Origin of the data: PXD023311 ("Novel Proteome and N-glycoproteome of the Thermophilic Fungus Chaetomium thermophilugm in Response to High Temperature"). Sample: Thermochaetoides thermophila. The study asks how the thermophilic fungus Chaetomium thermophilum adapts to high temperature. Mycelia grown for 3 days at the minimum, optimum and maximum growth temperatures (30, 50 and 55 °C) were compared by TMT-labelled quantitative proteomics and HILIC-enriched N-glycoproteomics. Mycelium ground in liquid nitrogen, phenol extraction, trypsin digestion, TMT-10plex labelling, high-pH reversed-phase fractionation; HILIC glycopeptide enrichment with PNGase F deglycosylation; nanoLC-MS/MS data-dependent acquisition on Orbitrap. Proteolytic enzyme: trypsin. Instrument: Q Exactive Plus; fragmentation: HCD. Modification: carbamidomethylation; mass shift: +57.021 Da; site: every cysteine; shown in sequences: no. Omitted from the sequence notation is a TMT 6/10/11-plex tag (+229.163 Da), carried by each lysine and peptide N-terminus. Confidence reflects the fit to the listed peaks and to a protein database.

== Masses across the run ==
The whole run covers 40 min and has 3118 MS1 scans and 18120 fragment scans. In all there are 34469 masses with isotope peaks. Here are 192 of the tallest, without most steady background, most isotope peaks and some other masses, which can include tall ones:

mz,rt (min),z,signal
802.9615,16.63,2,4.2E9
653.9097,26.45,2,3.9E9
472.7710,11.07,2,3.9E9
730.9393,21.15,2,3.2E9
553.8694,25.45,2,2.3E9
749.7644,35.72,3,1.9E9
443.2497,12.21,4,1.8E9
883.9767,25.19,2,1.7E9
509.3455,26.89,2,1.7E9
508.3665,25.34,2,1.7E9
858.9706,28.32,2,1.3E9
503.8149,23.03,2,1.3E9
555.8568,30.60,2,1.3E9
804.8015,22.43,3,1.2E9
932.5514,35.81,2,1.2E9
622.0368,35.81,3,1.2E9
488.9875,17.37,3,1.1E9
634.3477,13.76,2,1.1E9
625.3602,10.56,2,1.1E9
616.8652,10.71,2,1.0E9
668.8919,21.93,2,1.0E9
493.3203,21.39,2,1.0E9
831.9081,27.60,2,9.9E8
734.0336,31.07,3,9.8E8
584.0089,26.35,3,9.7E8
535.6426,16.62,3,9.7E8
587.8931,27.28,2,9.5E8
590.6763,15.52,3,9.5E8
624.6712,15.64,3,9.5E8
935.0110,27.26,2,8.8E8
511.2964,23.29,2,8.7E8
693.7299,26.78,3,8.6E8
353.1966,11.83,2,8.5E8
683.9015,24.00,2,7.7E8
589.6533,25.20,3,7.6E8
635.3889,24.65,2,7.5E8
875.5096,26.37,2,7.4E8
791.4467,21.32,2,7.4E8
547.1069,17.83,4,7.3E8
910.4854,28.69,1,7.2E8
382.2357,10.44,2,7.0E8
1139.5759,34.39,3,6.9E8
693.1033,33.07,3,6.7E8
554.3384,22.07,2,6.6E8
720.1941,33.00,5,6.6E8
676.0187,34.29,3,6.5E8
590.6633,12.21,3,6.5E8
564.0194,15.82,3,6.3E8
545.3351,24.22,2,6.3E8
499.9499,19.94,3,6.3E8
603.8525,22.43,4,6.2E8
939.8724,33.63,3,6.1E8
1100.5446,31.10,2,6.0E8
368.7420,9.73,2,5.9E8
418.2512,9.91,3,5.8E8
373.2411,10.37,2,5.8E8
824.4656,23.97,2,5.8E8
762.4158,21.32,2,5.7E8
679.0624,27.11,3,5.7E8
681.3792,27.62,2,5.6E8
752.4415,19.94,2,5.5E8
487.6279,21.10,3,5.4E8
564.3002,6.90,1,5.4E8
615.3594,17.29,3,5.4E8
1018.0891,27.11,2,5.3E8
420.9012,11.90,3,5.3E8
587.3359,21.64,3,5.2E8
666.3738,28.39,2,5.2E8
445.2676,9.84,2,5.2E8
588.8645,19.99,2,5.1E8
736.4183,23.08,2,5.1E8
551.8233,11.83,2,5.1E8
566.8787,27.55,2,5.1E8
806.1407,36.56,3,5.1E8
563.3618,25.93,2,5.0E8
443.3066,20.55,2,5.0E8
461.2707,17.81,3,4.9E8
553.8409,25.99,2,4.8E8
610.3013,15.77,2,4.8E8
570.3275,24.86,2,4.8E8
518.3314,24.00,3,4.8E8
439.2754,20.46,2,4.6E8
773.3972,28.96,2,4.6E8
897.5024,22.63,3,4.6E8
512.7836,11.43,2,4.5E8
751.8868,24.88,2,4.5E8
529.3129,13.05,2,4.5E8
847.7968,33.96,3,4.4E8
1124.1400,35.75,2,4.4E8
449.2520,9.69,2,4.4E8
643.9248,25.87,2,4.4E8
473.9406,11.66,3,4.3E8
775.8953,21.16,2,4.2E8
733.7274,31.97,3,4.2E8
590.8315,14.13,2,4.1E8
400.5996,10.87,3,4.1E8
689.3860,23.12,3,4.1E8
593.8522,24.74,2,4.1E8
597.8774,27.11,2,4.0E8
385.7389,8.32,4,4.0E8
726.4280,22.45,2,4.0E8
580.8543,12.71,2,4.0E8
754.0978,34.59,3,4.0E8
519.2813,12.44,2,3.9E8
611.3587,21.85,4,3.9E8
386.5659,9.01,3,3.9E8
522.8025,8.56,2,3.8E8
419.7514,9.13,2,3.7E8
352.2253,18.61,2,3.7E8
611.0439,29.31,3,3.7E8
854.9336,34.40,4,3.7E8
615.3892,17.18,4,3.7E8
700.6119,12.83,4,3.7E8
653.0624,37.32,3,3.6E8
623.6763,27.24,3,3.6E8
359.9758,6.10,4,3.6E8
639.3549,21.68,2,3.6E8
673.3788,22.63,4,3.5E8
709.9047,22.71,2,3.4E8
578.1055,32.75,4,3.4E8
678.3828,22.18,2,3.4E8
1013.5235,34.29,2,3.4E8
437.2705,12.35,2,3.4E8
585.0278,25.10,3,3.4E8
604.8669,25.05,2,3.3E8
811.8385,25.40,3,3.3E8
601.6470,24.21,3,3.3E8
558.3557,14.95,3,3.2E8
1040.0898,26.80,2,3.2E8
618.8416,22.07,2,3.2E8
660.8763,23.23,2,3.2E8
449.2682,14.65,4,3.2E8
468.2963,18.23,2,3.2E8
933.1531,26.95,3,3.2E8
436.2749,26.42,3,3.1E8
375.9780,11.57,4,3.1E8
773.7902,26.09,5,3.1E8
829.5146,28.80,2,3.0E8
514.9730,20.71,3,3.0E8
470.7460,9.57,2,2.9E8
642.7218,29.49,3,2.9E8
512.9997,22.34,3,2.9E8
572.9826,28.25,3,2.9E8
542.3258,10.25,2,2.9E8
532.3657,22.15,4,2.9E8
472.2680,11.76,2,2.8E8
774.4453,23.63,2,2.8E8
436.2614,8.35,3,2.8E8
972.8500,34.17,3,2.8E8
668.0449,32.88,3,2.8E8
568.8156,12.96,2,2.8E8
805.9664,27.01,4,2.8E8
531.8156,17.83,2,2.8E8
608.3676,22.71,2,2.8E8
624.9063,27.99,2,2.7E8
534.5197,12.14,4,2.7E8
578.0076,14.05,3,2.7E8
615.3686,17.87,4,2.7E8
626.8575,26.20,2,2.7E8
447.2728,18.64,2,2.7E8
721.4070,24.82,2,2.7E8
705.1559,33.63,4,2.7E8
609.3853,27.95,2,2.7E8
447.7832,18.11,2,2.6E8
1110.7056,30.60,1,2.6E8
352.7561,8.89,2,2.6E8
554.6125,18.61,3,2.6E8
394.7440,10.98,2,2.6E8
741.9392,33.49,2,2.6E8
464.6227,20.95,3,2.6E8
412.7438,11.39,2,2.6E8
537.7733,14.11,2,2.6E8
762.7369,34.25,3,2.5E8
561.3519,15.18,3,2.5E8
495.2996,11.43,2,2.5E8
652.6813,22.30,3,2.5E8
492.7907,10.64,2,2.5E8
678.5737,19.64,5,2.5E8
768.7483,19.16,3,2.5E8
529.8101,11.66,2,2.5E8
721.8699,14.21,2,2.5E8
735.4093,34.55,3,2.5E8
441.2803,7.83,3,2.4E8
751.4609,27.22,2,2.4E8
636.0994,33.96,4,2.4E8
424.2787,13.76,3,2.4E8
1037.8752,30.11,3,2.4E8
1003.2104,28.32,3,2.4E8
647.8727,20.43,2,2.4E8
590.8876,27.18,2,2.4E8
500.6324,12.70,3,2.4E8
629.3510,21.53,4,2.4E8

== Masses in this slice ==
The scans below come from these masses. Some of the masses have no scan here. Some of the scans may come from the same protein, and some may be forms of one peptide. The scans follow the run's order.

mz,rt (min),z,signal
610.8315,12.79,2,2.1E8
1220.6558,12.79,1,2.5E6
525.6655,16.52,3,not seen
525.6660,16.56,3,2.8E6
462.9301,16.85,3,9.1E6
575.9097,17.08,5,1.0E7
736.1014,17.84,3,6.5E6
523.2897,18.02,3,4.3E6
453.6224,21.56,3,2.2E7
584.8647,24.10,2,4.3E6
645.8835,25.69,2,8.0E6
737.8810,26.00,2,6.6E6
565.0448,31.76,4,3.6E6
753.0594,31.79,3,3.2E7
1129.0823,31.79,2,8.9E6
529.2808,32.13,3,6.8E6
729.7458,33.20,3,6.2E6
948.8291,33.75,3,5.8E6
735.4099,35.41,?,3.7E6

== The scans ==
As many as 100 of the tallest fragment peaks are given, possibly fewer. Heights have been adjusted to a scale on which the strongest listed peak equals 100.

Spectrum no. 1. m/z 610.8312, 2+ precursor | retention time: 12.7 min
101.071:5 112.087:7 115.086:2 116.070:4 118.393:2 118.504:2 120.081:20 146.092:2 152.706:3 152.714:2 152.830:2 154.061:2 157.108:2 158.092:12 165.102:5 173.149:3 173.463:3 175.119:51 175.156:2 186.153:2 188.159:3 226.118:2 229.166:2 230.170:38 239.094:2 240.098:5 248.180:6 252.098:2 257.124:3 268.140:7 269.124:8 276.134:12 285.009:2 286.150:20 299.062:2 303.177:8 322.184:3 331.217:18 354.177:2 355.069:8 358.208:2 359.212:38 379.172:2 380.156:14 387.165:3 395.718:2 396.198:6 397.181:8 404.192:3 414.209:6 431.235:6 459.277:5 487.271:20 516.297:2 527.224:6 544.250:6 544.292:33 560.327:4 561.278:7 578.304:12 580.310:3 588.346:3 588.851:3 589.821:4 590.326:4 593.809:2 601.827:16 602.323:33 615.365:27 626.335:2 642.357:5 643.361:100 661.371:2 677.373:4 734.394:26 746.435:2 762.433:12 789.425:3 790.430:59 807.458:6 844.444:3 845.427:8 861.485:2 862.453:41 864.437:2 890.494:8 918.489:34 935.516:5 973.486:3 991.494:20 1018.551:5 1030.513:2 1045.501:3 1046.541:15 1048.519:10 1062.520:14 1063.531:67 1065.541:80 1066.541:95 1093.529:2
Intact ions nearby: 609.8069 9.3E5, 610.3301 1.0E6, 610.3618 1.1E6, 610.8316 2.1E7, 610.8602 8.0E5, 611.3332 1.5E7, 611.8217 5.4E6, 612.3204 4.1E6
Ion assignments: Imm-Q 101.071, Imm-R-NH3 112.087, Imm-F 120.081, y1-H2O 157.108, y1-NH3 158.092, y1 175.119, tag ion 230.170, int(QQ) 257.124, int(FQ) 276.134, y2-NH3 286.150, y2 303.177, a1 331.217, b1 359.212, int(FQQ) 404.192, y3-NH3 414.209, y3 431.235, a2 459.277, b2 487.271, a3 516.297, b3 544.292, y4-NH3 561.278, y4 578.304, p-H2O^2 601.827, p-NH3^2 602.323, a4 615.365, b4-NH3 626.335, b4 643.361, y5 677.373, y6 734.394, a5 762.433, b5 790.430, y7-NH3 845.427, y7 862.453, a6 890.494, b6 918.489, a7 1018.551, b7 1046.541
Candidate: EQGVFQQR [near certain]

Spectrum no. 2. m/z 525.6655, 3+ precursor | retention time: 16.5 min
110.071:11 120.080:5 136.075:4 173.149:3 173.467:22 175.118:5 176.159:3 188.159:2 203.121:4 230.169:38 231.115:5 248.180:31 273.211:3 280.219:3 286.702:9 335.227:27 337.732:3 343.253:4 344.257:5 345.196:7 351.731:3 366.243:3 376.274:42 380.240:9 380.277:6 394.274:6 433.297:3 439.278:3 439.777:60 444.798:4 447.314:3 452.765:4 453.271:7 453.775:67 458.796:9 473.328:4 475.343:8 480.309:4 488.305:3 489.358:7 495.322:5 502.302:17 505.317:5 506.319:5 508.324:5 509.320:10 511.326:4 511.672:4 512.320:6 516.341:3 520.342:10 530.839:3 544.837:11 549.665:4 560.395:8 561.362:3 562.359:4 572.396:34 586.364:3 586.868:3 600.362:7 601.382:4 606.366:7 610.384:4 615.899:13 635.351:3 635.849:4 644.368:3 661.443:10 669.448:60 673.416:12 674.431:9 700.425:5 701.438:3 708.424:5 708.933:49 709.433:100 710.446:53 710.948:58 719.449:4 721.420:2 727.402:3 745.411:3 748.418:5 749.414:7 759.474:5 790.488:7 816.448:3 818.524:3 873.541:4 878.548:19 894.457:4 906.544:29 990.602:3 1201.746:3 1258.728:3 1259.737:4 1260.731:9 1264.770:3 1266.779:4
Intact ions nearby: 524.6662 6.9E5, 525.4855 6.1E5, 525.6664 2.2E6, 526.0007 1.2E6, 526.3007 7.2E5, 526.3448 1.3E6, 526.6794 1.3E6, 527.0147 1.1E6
Ion assignments: Imm-F 120.080, tag ion 230.169, y3^2 286.702, y4^2 335.227, b1 345.196, b2^2 351.731, y1 376.274, b3^2 380.240, b4^2 453.775, y2 475.343, b5^2 502.302, y3 572.396, b7^2 600.362, y7^2 615.899, y4 669.448, b3 759.474, y6 873.541, a4 878.548, b4 906.544
Candidate: DKGFPPVK [near certain]

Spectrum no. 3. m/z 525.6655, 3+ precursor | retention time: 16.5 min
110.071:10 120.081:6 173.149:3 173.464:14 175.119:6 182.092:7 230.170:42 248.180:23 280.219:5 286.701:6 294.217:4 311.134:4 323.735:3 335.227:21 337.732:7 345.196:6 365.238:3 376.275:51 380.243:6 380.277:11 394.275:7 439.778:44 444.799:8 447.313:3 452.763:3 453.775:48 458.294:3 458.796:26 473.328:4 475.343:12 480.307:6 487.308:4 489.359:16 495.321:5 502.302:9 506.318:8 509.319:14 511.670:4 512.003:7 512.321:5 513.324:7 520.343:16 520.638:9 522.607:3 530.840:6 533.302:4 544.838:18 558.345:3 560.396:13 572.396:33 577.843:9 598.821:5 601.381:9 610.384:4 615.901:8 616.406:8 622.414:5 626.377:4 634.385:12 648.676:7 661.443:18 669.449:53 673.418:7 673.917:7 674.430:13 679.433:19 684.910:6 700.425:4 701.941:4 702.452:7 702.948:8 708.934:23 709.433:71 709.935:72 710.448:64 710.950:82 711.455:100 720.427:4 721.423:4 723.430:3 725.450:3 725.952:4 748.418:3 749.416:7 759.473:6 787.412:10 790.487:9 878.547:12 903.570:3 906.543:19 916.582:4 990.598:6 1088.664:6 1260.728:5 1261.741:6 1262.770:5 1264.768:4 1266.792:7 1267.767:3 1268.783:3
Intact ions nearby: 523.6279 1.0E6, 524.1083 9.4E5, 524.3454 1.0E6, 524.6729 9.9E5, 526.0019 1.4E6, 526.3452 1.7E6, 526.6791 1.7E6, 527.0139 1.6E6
The same precursor as scan 2 and at about the same time. Shared peaks include that scan's b5^2, y1, y2, y3, y3^2, y4, y4^2 and y7^2.
Ion assignments: Imm-F 120.081, tag ion 230.170, y3^2 286.701, y4^2 335.227, b1 345.196, y1 376.275, b3^2 380.243, b4^2 453.775, y2 475.343, b5^2 502.302, y3 572.396, y7^2 615.901, y7^2 13C 616.406, y4 669.449, b2 702.452, b3 759.473, a4 878.547, b4 906.543
Candidate: DKGFPPVK [near certain]

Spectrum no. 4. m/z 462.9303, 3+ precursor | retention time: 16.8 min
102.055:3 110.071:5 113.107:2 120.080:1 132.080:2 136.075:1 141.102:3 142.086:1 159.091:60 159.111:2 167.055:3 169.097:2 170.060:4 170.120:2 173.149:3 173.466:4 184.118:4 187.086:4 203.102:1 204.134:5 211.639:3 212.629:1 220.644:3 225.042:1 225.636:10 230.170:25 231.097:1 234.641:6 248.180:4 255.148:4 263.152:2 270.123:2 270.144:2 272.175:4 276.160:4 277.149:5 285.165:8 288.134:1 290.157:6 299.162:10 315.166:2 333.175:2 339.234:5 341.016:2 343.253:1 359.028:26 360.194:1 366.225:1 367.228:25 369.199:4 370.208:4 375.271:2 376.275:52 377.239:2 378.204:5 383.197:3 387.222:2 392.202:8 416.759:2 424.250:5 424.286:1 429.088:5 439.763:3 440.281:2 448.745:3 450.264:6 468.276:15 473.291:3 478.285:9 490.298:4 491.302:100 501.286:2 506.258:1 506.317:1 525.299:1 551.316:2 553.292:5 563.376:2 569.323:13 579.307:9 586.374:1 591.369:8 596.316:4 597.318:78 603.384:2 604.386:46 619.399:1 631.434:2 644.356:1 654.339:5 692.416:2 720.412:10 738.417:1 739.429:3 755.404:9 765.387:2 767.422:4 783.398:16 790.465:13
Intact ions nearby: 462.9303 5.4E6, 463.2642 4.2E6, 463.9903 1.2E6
Ion assignments: Imm-E 102.055, Imm-H 110.071, Imm-W 159.091, b1^2 184.118, int(TE-CO) 203.102, b2-H2O^2 225.636, tag ion 230.170, int(TE) 231.097, b2^2 234.641, b3-H2O^2 290.157, b3^2 299.162, a1 339.234, b1 367.228, y1 376.275, b4-H2O^2 383.197, y4-NH3^2 387.222, b4^2 392.202, a2 440.281, b5^2 448.745, b2-H2O 450.264, b2 468.276, y2-H2O 473.291, y2 491.302, b6^2 506.258, a3 569.323, b3-H2O 579.307, y3-H2O 586.374, b3 597.318, y3 604.386, a4 755.404, b4-H2O 765.387, b4 783.398, y4 790.465
Candidate: HTEWLDK [near certain]

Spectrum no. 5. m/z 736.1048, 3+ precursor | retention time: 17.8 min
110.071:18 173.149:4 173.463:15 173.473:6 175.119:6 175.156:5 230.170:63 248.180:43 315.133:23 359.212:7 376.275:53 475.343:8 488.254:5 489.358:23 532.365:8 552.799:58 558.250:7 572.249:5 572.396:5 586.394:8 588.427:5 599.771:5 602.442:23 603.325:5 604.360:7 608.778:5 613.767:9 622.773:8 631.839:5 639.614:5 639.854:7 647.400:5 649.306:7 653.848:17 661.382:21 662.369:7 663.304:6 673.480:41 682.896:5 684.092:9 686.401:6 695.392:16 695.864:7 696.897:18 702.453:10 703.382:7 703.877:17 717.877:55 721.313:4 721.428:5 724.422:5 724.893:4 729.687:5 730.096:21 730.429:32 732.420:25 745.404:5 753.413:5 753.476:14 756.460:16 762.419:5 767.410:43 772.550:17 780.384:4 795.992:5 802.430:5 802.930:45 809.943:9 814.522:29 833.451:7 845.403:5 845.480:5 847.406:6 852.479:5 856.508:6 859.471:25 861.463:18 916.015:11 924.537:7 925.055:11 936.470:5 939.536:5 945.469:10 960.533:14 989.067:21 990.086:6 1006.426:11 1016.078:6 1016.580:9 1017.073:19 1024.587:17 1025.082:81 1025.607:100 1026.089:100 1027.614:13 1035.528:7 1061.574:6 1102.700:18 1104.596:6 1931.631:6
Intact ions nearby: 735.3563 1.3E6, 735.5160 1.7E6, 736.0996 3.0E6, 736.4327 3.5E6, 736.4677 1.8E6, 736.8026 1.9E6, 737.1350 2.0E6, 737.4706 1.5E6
Ion assignments: tag ion 230.170, b1 359.212, y1 376.275, b2 488.254, y2 489.358, b6^2 552.799, y3 602.442, b7^2 603.325, b8^2 653.848, y4 673.480, b9^2 717.877, p-H2O^3 730.096, p-NH3^3 730.429, b10^2 767.410, y5 772.550, b11^2 802.930, b12^2 859.471, b13^2 916.015, y13^2 924.537, y8 1102.700, b6 1104.596
Candidate: EESKGN(+0.98)TTQVALIK [very likely]

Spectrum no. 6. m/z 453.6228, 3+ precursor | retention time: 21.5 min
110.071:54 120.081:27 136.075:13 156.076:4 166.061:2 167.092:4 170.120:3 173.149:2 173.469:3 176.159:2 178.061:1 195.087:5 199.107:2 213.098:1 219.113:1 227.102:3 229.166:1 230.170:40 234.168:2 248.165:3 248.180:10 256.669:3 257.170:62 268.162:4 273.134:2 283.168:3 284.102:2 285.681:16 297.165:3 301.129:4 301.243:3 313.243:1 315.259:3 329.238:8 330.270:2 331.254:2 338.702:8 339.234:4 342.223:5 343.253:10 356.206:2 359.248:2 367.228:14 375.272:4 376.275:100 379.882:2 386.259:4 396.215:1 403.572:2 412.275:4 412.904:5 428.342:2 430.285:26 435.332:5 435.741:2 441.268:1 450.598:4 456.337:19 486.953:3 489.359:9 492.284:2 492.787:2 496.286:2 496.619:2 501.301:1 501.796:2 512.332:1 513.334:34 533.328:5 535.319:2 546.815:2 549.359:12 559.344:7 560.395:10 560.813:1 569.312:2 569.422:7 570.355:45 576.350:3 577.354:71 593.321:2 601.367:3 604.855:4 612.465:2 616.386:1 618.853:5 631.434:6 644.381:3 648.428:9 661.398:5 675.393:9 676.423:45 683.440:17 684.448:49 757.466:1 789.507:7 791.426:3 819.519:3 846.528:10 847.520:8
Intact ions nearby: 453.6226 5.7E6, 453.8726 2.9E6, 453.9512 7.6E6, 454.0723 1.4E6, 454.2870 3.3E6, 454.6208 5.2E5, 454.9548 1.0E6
Ion assignments: Imm-H 110.071, Imm-F 120.081, int(GH-CO) 167.092, int(GH) 195.087, tag ion 230.170, y2^2 257.170, y3^2 285.681, a1 301.243, b1 329.238, y4^2 342.223, y1-NH3 359.248, y1 376.275, b2-H2O 412.275, b2 430.285, y2 513.334, a3 549.359, b3-H2O 559.344, y3 570.355, b3 577.354, a4 648.428, b4 676.423, y4 683.440, b5 789.507, b6 846.528
Candidate: VTFVLGHK [near certain]

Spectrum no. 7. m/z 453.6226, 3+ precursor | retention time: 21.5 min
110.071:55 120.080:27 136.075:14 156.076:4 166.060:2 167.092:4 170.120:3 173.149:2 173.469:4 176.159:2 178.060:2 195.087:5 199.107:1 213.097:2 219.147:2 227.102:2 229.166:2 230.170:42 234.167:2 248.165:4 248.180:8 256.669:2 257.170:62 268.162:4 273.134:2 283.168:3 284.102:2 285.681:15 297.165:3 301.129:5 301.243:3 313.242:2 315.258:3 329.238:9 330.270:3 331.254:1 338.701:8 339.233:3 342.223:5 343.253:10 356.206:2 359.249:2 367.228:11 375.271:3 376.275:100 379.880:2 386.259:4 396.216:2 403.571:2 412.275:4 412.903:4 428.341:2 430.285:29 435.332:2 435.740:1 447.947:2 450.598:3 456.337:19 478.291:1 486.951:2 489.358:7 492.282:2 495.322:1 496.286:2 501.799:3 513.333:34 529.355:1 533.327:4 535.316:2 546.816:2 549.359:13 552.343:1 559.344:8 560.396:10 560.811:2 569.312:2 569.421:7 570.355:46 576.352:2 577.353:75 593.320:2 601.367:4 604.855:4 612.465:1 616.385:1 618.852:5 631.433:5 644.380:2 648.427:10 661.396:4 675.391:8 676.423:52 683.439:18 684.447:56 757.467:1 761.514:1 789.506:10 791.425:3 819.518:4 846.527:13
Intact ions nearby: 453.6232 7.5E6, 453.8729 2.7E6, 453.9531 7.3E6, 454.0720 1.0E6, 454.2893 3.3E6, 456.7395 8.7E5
The same precursor as scan 6 and at about the same time. The peaks in common include scan 6's b6, y1, y2, y2^2, y3, y3^2, y4 and y4^2.
Ion assignments: Imm-H 110.071, Imm-F 120.080, int(GH-CO) 167.092, int(GH) 195.087, tag ion 230.170, y2^2 257.170, y3^2 285.681, a1 301.243, b1 329.238, y4^2 342.223, y1-NH3 359.249, y1 376.275, b2-H2O 412.275, b2 430.285, p-NH3^3 447.947, y2-H2O 495.322, y2 513.333, a3 549.359, y3-H2O 552.343, b3-H2O 559.344, y3 570.355, b3 577.353, a4 648.427, b4 676.423, y4 683.439, a5 761.514, b5 789.506, b6 846.527
Candidate: VTFVLGHK [near certain]

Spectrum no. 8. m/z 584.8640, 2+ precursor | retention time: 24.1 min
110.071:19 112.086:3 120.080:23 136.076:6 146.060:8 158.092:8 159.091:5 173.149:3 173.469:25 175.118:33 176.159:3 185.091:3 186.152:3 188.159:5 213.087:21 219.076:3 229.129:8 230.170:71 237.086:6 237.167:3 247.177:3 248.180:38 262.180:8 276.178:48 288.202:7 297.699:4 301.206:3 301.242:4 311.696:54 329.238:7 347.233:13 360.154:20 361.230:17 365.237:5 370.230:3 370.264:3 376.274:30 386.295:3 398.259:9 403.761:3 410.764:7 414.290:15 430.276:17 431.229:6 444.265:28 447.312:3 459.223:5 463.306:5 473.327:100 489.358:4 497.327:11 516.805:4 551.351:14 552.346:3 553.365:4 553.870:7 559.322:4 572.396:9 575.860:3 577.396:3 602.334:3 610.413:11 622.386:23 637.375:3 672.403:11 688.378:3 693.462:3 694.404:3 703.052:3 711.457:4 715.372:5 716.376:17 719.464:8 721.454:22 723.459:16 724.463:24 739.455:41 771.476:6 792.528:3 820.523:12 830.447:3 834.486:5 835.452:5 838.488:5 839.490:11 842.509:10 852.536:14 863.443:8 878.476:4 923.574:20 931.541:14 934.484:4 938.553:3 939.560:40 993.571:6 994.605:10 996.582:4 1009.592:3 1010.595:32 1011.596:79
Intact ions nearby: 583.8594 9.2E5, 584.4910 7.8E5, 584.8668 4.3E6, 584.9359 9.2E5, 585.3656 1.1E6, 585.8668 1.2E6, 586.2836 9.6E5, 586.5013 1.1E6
Ion assignments: Imm-R-NH3 112.086, y1-NH3 158.092, y1 175.118, y2-NH3 229.129, tag ion 230.170, a2 370.264, b2 398.259, y4 430.276, b3 497.327, y5 559.322, p-H2O^2 575.860, b4 610.413, y6 672.403, a5 711.457, b5 739.455, y7 771.476, y8 842.509, b6 852.536, b7 923.574, b8 994.605
Candidate: PAVLELAAR [near certain]

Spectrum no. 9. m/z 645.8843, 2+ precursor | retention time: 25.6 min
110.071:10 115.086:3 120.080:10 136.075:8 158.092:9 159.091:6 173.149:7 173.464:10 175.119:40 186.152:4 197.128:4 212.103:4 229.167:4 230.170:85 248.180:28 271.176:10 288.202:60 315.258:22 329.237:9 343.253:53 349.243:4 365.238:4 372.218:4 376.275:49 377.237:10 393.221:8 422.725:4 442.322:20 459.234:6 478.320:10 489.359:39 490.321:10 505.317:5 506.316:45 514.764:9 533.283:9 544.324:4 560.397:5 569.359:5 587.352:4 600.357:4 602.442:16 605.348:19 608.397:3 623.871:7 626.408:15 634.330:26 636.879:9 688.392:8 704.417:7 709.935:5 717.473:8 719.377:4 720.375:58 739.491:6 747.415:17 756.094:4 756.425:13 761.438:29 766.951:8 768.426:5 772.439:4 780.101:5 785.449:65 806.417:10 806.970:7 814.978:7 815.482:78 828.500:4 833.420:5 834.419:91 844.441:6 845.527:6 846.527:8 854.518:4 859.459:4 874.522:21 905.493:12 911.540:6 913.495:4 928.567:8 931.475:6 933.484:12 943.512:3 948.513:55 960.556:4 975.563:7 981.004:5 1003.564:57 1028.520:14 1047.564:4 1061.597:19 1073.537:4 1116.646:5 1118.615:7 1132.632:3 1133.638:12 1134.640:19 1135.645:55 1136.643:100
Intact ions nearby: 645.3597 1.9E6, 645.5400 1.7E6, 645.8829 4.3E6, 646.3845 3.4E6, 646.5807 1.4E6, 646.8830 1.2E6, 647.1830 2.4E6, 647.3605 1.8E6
Ion assignments: Imm-Y 136.075, y1-NH3 158.092, y1 175.119, tag ion 230.170, y2-NH3 271.176, y2 288.202, a1 315.258, b1 343.253, a2 478.320, b2 506.316, y5 587.352, p-H2O^2 636.879, y6 688.392, b4 704.417, b5 761.438, y7-NH3 768.426, y7 785.449, a6 846.527, b6 874.522, y8 948.513, a7 975.563, b7 1003.564, b8 1116.646
Candidate: LYPTGLELR [near certain]

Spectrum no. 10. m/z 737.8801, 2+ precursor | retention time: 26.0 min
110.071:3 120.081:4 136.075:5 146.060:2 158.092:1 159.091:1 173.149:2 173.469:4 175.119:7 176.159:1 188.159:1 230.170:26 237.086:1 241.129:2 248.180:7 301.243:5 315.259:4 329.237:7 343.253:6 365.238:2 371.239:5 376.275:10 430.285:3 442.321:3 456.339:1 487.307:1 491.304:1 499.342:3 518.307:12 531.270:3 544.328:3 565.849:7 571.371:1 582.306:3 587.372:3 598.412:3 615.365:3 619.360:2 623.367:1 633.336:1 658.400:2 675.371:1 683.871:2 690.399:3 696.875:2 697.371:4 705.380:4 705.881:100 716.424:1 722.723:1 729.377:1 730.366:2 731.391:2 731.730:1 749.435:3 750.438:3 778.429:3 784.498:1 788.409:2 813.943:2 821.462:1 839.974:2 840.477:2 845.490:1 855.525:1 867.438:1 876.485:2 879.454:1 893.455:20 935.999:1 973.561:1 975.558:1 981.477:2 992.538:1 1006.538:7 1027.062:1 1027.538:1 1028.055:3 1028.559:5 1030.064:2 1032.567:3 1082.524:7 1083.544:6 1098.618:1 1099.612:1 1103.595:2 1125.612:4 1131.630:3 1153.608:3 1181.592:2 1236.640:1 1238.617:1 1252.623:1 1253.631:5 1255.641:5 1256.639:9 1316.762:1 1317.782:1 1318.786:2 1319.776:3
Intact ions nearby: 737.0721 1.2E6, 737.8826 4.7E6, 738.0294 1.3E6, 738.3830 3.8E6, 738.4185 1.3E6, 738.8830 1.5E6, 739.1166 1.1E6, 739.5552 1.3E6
Ion assignments: Imm-F 120.081, Imm-Y 136.075, y1-NH3 158.092, y1 175.119, tag ion 230.170, a1 301.243, b1 329.237, b2 430.285, y4-CH4SO 518.307, b3 544.328, y4 582.306, a4 587.372, b4 615.365, y5-CH4SO 633.336, p-CH4SO^2 705.881, a5 750.438, b5 778.429, y7-CH4SO 867.438, b6 893.455, y8-CH4SO 981.477, b7 1006.538, y9-CH4SO 1082.524, a8 1125.612, b8 1153.608, b9-CH4SO 1236.640
Candidate: VTNAYDLFM(+15.99)R [near certain]
Apparently also in the isolation window: IVGVWAQDK, 2+, precursor 737.44. Ions: y1 376.275, b2 442.321, y2 491.304, b3 499.342, b4 598.412, y3 619.360, y4 690.399, b6 855.525, y7 1032.567, b8 1098.618, y8 1131.630

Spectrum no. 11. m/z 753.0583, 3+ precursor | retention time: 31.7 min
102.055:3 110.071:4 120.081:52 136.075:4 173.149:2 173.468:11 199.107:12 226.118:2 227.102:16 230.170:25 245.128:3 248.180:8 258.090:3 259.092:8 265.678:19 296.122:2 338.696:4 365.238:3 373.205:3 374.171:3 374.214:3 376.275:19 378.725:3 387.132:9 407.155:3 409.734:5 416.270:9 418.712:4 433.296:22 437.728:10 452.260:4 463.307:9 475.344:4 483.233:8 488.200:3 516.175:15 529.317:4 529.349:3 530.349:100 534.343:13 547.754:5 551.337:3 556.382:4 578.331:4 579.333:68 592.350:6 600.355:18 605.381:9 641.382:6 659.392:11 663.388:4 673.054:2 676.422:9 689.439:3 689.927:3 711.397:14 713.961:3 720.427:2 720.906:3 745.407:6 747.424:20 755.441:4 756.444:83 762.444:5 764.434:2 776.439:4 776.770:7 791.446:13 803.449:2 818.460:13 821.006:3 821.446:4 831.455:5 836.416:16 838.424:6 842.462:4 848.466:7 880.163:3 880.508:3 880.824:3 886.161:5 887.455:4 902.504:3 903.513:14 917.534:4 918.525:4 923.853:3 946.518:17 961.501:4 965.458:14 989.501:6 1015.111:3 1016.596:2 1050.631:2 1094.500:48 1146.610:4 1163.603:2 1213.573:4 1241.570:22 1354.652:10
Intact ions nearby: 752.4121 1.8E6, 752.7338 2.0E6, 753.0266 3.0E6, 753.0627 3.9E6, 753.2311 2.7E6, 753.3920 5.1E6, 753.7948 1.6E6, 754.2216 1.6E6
Ion assignments: Imm-E 102.055, Imm-F 120.081, Imm-Y 136.075, int(PE-CO) 199.107, int(PE) 227.102, tag ion 230.170, int(FP) 245.128, int(PC) 258.090, int(EE) 259.092, y3^2 265.678, int(FPE) 374.171, y1 376.275, y5^2 378.725, int(PCE) 387.132, b2 416.270, y2 433.296, y6^2 452.260, int(PCEE) 516.175, y3 530.349, a3 551.337, b3 579.333, y4-H2O 641.382, y4 659.392, y5 756.444, b5 836.416, y6 903.513, b6 965.458, y7 1016.596, b7 1094.500, a8 1213.573, b8 1241.570, b9 1354.652
Candidate: SVYPCEEFLFPEPGK [near certain]

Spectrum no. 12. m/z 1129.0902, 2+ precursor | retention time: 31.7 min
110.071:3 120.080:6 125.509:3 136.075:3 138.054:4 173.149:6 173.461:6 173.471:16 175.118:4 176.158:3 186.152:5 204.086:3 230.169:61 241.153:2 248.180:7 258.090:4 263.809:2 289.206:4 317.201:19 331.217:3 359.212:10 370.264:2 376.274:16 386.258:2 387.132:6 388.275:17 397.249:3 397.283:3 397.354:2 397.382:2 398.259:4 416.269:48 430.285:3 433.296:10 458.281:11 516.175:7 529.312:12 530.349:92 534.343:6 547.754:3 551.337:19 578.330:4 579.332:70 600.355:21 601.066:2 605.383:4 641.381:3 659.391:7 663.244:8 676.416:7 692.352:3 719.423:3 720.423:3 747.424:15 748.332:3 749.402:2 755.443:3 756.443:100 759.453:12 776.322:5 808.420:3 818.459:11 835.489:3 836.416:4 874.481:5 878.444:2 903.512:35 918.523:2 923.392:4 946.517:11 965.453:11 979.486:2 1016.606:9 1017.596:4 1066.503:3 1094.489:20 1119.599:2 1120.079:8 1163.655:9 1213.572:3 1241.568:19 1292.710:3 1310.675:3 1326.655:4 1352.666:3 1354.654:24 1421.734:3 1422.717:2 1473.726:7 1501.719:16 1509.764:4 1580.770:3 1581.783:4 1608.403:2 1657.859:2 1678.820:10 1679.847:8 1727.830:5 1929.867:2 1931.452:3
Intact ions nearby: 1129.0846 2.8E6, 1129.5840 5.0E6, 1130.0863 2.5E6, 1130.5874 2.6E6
Same neutral mass as scan 11, at another charge and at about the same time. Shared peaks include scan 11's b8, b9, y1, y2, y3, y4, y5 and y6.
Ion assignments: Imm-F 120.080, Imm-Y 136.075, tag ion 230.169, int(PC) 258.090, a1 289.206, b1 317.201, y1 376.274, int(PCE) 387.132, a2 388.275, b2-H2O 398.259, b2 416.269, y2 433.296, int(PCEE) 516.175, y3 530.349, a3 551.337, b3 579.332, y4-H2O 641.381, y4 659.391, int(PCEEF) 663.244, y5 756.443, int(PCEEFL) 776.322, a5 808.420, b5 836.416, y6 903.512, b6 965.453, p-H2O^2 1120.079, y8 1163.655, a8 1213.572, b8 1241.568, y9 1292.710, a9 1326.655, b9 1354.654, a10 1473.726, b10 1501.719, b11-H2O 1580.770, y11 1581.783, y12 1678.820
Candidate: SVYPCEEFLFPEPGK [very likely]

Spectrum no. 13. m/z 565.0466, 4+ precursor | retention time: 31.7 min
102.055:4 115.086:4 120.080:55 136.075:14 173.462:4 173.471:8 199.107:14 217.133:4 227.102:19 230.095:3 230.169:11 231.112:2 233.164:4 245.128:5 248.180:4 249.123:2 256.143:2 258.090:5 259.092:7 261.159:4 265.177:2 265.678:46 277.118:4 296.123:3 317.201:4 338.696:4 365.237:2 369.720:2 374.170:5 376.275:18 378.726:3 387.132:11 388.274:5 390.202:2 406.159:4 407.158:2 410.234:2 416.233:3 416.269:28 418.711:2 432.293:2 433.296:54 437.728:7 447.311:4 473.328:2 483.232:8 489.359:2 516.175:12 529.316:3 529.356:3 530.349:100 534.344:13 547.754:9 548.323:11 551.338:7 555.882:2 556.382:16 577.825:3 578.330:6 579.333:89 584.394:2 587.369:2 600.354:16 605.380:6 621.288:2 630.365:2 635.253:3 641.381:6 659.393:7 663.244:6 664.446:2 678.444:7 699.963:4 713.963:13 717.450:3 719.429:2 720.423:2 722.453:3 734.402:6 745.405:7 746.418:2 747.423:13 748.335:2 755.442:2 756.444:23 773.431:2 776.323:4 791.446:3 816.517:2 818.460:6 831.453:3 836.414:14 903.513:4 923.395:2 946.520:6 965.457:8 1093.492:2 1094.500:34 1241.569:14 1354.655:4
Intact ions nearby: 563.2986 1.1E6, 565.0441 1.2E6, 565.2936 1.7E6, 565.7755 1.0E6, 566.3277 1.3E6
Same neutral mass as scan 11, at another charge and at about the same time. Shared peaks include that scan's y1, y2, y3, y3^2, y4, y5, y5^2 and y6.
Ion assignments: Imm-E 102.055, Imm-F 120.080, Imm-Y 136.075, int(PE-CO) 199.107, int(FP-CO) 217.133, int(PE) 227.102, int(PC-CO) 230.095, tag ion 230.169, int(FL-CO) 233.164, int(FP) 245.128, int(EF-CO) 249.123, int(PC) 258.090, int(EE) 259.092, int(FL) 261.159, y3^2 265.678, int(EF) 277.118, b1 317.201, y5-H2O^2 369.720, int(FPE) 374.170, y1 376.275, y5^2 378.726, int(PCE) 387.132, a2 388.274, int(EFL) 390.202, int(EEF) 406.159, b2 416.269, y2 433.296, int(PCEE) 516.175, y3 530.349, a3 551.338, b3 579.333, y4-H2O 641.381, y4 659.393, int(PCEEF) 663.244, y5 756.444, int(PCEEFL) 776.323, b5 836.414, y6 903.513, b6 965.457, b7 1094.500, b8 1241.569, b9 1354.655
Candidate: SVYPCEEFLFPEPGK [near certain]

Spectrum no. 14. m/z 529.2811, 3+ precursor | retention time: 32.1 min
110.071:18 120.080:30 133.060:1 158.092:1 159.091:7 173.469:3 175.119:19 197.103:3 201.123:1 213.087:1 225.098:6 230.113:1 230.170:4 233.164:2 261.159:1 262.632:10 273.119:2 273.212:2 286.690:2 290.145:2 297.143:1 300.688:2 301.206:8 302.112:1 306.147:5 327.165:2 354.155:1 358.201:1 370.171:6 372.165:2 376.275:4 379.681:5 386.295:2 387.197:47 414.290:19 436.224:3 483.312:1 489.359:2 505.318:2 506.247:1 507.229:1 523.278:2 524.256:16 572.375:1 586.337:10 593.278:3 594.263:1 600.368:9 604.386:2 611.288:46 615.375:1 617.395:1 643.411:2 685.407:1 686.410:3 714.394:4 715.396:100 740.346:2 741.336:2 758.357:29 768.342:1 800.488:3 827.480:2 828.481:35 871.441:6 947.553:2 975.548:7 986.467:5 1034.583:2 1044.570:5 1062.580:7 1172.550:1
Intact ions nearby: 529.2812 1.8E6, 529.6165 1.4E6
Ion assignments: Imm-H 110.071, Imm-F 120.080, y1-NH3 158.092, Imm-W 159.091, y1 175.119, int(SH-CO) 197.103, int(PD) 213.087, int(SH) 225.098, tag ion 230.170, int(LF-CO) 233.164, int(LF) 261.159, y4^2 262.632, y2-NH3 273.119, a1 273.212, y2 290.145, y5-H2O^2 297.143, b1 301.206, int(WD) 302.112, y5^2 306.147, int(FSH-H2O) 354.155, y3-NH3 370.171, int(FSH) 372.165, y6^2 379.681, a2 386.295, y3 387.197, b2 414.290, y7^2 436.224, y4-H2O 506.247, y4-NH3 507.229, p-H2O^3 523.278, y4 524.256, a3 572.375, y5-H2O 593.278, y5-NH3 594.263, b3 600.368, y5 611.288, b4 715.396, y6-H2O 740.346, y6-NH3 741.336, y6 758.357, a5 800.488, b5 828.481, y7 871.441, a6 947.553, b6 975.548, y8 986.467, a7 1034.583, b7-H2O 1044.570, b7 1062.580, y9 1172.550
Candidate: ALWDLFSHPDR [near certain]

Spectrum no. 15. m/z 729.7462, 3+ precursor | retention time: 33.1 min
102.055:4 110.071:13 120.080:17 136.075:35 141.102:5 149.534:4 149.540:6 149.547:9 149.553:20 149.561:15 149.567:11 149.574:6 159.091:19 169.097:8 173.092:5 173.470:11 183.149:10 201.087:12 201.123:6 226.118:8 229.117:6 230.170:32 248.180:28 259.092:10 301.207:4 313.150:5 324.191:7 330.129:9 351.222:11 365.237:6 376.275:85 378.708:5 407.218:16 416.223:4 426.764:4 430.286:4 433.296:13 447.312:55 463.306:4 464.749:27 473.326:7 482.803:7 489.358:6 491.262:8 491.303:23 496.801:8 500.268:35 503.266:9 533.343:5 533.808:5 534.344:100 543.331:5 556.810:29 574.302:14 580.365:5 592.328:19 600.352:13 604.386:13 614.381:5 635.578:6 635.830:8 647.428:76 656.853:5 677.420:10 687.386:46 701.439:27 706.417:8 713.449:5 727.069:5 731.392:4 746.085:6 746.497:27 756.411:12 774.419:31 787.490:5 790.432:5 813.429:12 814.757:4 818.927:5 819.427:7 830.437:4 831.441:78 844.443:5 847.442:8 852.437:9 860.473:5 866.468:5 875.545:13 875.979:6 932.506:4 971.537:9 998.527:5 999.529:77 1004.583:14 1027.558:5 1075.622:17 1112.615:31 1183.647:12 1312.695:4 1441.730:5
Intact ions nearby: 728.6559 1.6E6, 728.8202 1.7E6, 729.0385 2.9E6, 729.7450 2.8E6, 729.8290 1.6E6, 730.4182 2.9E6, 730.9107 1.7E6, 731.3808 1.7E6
Ion assignments: Imm-E 102.055, int(PA-CO) 141.102, int(PA) 169.097, int(AE-CO) 173.092, int(AE) 201.087, int(LS) 201.123, int(GPA) 226.118, int(EV) 229.117, tag ion 230.170, int(EE) 259.092, b1 301.207, int(SGPA) 313.150, int(AEE) 330.129, y5-NH3^2 365.237, y1 376.275, y2-NH3 430.286, y2 447.312, b3 503.266, y3 534.344, b4 574.302, y4 647.428, b5 687.386, y5 746.497, b6-H2O 756.411, b6 774.419, b7-H2O 813.429, b7 831.441, y6 875.545, a9 971.537, b9 999.529, y7 1004.583, y8 1075.622, b10 1112.615, b11 1183.647, b12 1312.695, b13 1441.730
Candidate: ASDALSGPAIAEEVLSAK [near certain]

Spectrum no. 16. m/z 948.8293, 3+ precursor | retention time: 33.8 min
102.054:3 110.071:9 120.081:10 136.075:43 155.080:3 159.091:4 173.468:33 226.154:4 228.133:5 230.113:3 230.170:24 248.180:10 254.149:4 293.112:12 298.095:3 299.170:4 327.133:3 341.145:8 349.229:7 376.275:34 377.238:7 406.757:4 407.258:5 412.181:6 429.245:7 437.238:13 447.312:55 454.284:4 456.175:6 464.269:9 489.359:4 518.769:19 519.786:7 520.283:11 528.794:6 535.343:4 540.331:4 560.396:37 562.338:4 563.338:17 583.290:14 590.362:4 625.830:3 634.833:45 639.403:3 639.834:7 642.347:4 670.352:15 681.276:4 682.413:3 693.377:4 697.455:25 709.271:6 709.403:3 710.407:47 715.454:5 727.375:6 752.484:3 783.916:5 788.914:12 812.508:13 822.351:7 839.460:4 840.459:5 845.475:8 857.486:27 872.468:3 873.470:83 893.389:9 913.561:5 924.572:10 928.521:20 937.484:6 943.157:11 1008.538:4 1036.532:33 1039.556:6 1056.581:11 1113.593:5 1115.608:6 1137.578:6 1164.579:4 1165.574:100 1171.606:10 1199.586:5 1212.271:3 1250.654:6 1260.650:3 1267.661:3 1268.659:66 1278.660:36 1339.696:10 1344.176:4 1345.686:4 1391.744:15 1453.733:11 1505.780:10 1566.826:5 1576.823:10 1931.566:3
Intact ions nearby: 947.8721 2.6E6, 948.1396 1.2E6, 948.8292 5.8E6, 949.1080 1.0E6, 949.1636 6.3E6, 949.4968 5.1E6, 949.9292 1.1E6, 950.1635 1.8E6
Ion assignments: Imm-E 102.054, Imm-H 110.071, Imm-F 120.081, Imm-Y 136.075, int(LN) 228.133, tag ion 230.170, int(YE) 293.112, int(CH) 298.095, int(LNA) 299.170, int(YY) 327.133, int(PDQ) 341.145, y4^2 349.229, y1 376.275, b1 377.238, int(APDQ) 412.181, y5^2 429.245, y2 447.312, int(YYE) 456.175, b2 464.269, y7-NH3^2 520.283, y7^2 528.794, a3 535.343, y3 560.396, b3 563.338, y9-H2O^2 625.830, y9^2 634.833, y10^2 670.352, a4 682.413, y4 697.455, int(PDQACH) 709.271, b4 710.407, y11^2 727.375, y12^2 783.916, y13^2 840.459, a5 845.475, y5 857.486, b5 873.470, y6 928.521, p-NH3^3 943.157, a6 1008.538, b6 1036.532, y7-NH3 1039.556, y7 1056.581, a7 1137.578, b7 1165.574, y8 1171.606, b18^2 1199.586, y9-H2O 1250.654, b8-H2O 1260.650, y9 1268.659, b8 1278.660, y10 1339.696, b9 1391.744, y11 1453.733, b10 1505.780, y12 1566.826, b11 1576.823
Candidate: FSVFYYEILNAPDQACHLAK [near certain]

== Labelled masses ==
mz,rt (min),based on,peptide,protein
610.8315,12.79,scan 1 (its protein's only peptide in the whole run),EQGVFQQR,2-oxoisovalerate dehydrogenase subunit alpha (G0S8V2) (rests on one peptide)
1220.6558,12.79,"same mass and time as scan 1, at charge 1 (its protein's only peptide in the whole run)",EQGVFQQR,2-oxoisovalerate dehydrogenase subunit alpha (G0S8V2) (rests on one peptide)
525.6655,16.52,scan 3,DKGFPPVK,Enoyl reductase (ER) domain-containing protein (G0S2N2)
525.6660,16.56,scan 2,DKGFPPVK,Enoyl reductase (ER) domain-containing protein (G0S2N2)
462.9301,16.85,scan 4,HTEWLDK,C2H2-type domain-containing protein (G0SBQ9)
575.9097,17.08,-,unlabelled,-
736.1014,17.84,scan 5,EESKGN(+0.98)TTQVALIK,Putative 14-3-3 protein (G0SBQ5)
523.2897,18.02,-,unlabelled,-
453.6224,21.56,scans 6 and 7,VTFVLGHK,Enoyl reductase (ER) domain-containing protein (G0S2N2)
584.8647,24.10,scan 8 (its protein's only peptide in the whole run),PAVLELAAR,Sugar phosphate phosphatase (G0SH40) (rests on one peptide)
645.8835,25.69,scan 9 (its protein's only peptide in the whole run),LYPTGLELR,3-phytase (G0SHG8) (rests on one peptide)
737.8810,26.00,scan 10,VTNAYDLFM(+15.99)R,"Probable aspartate--tRNA ligase, cytoplasmic (G0S1S7)"
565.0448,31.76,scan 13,SVYPCEEFLFPEPGK,"Probable aspartate--tRNA ligase, cytoplasmic (G0S1S7)"
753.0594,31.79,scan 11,SVYPCEEFLFPEPGK,"Probable aspartate--tRNA ligase, cytoplasmic (G0S1S7)"
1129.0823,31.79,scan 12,SVYPCEEFLFPEPGK,"Probable aspartate--tRNA ligase, cytoplasmic (G0S1S7)"
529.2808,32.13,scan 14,ALWDLFSHPDR,C2H2-type domain-containing protein (G0SBQ9)
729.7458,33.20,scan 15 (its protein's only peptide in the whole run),ASDALSGPAIAEEVLSAK,Zn(2)-C6 fungal-type domain-containing protein (G0S884) (rests on one peptide)
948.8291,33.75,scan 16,FSVFYYEILNAPDQACHLAK,Putative 14-3-3 protein (G0SBQ5)
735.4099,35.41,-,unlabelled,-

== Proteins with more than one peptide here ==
- Scans 2, 3, 6 and 7: 2 peptides of Enoyl reductase (ER) domain-containing protein (CTHT_0017840, G0S2N2, Chaetomium thermophilum). These scans cover residues 208-215 and 250-257 of its 345 residues.
- Scans 4 and 14: 2 peptides of C2H2-type domain-containing protein (CTHT_0054450, G0SBQ9, Chaetomium thermophilum). These scans cover residues 409-419 and 698-704 of its 908 residues.
- Scans 5 and 16: 2 peptides of Putative 14-3-3 protein (CTHT_0054410, G0SBQ5, Chaetomium thermophilum). These scans cover residues 48-61 and 155-174 of its 240 residues.
- Scans 10, 11, 12 and 13: 2 peptides of Probable aspartate--tRNA ligase, cytoplasmic (CTHT_0014660, G0S1S7, Chaetomium thermophilum). These scans cover residues 418-432 and 506-515 of its 598 residues.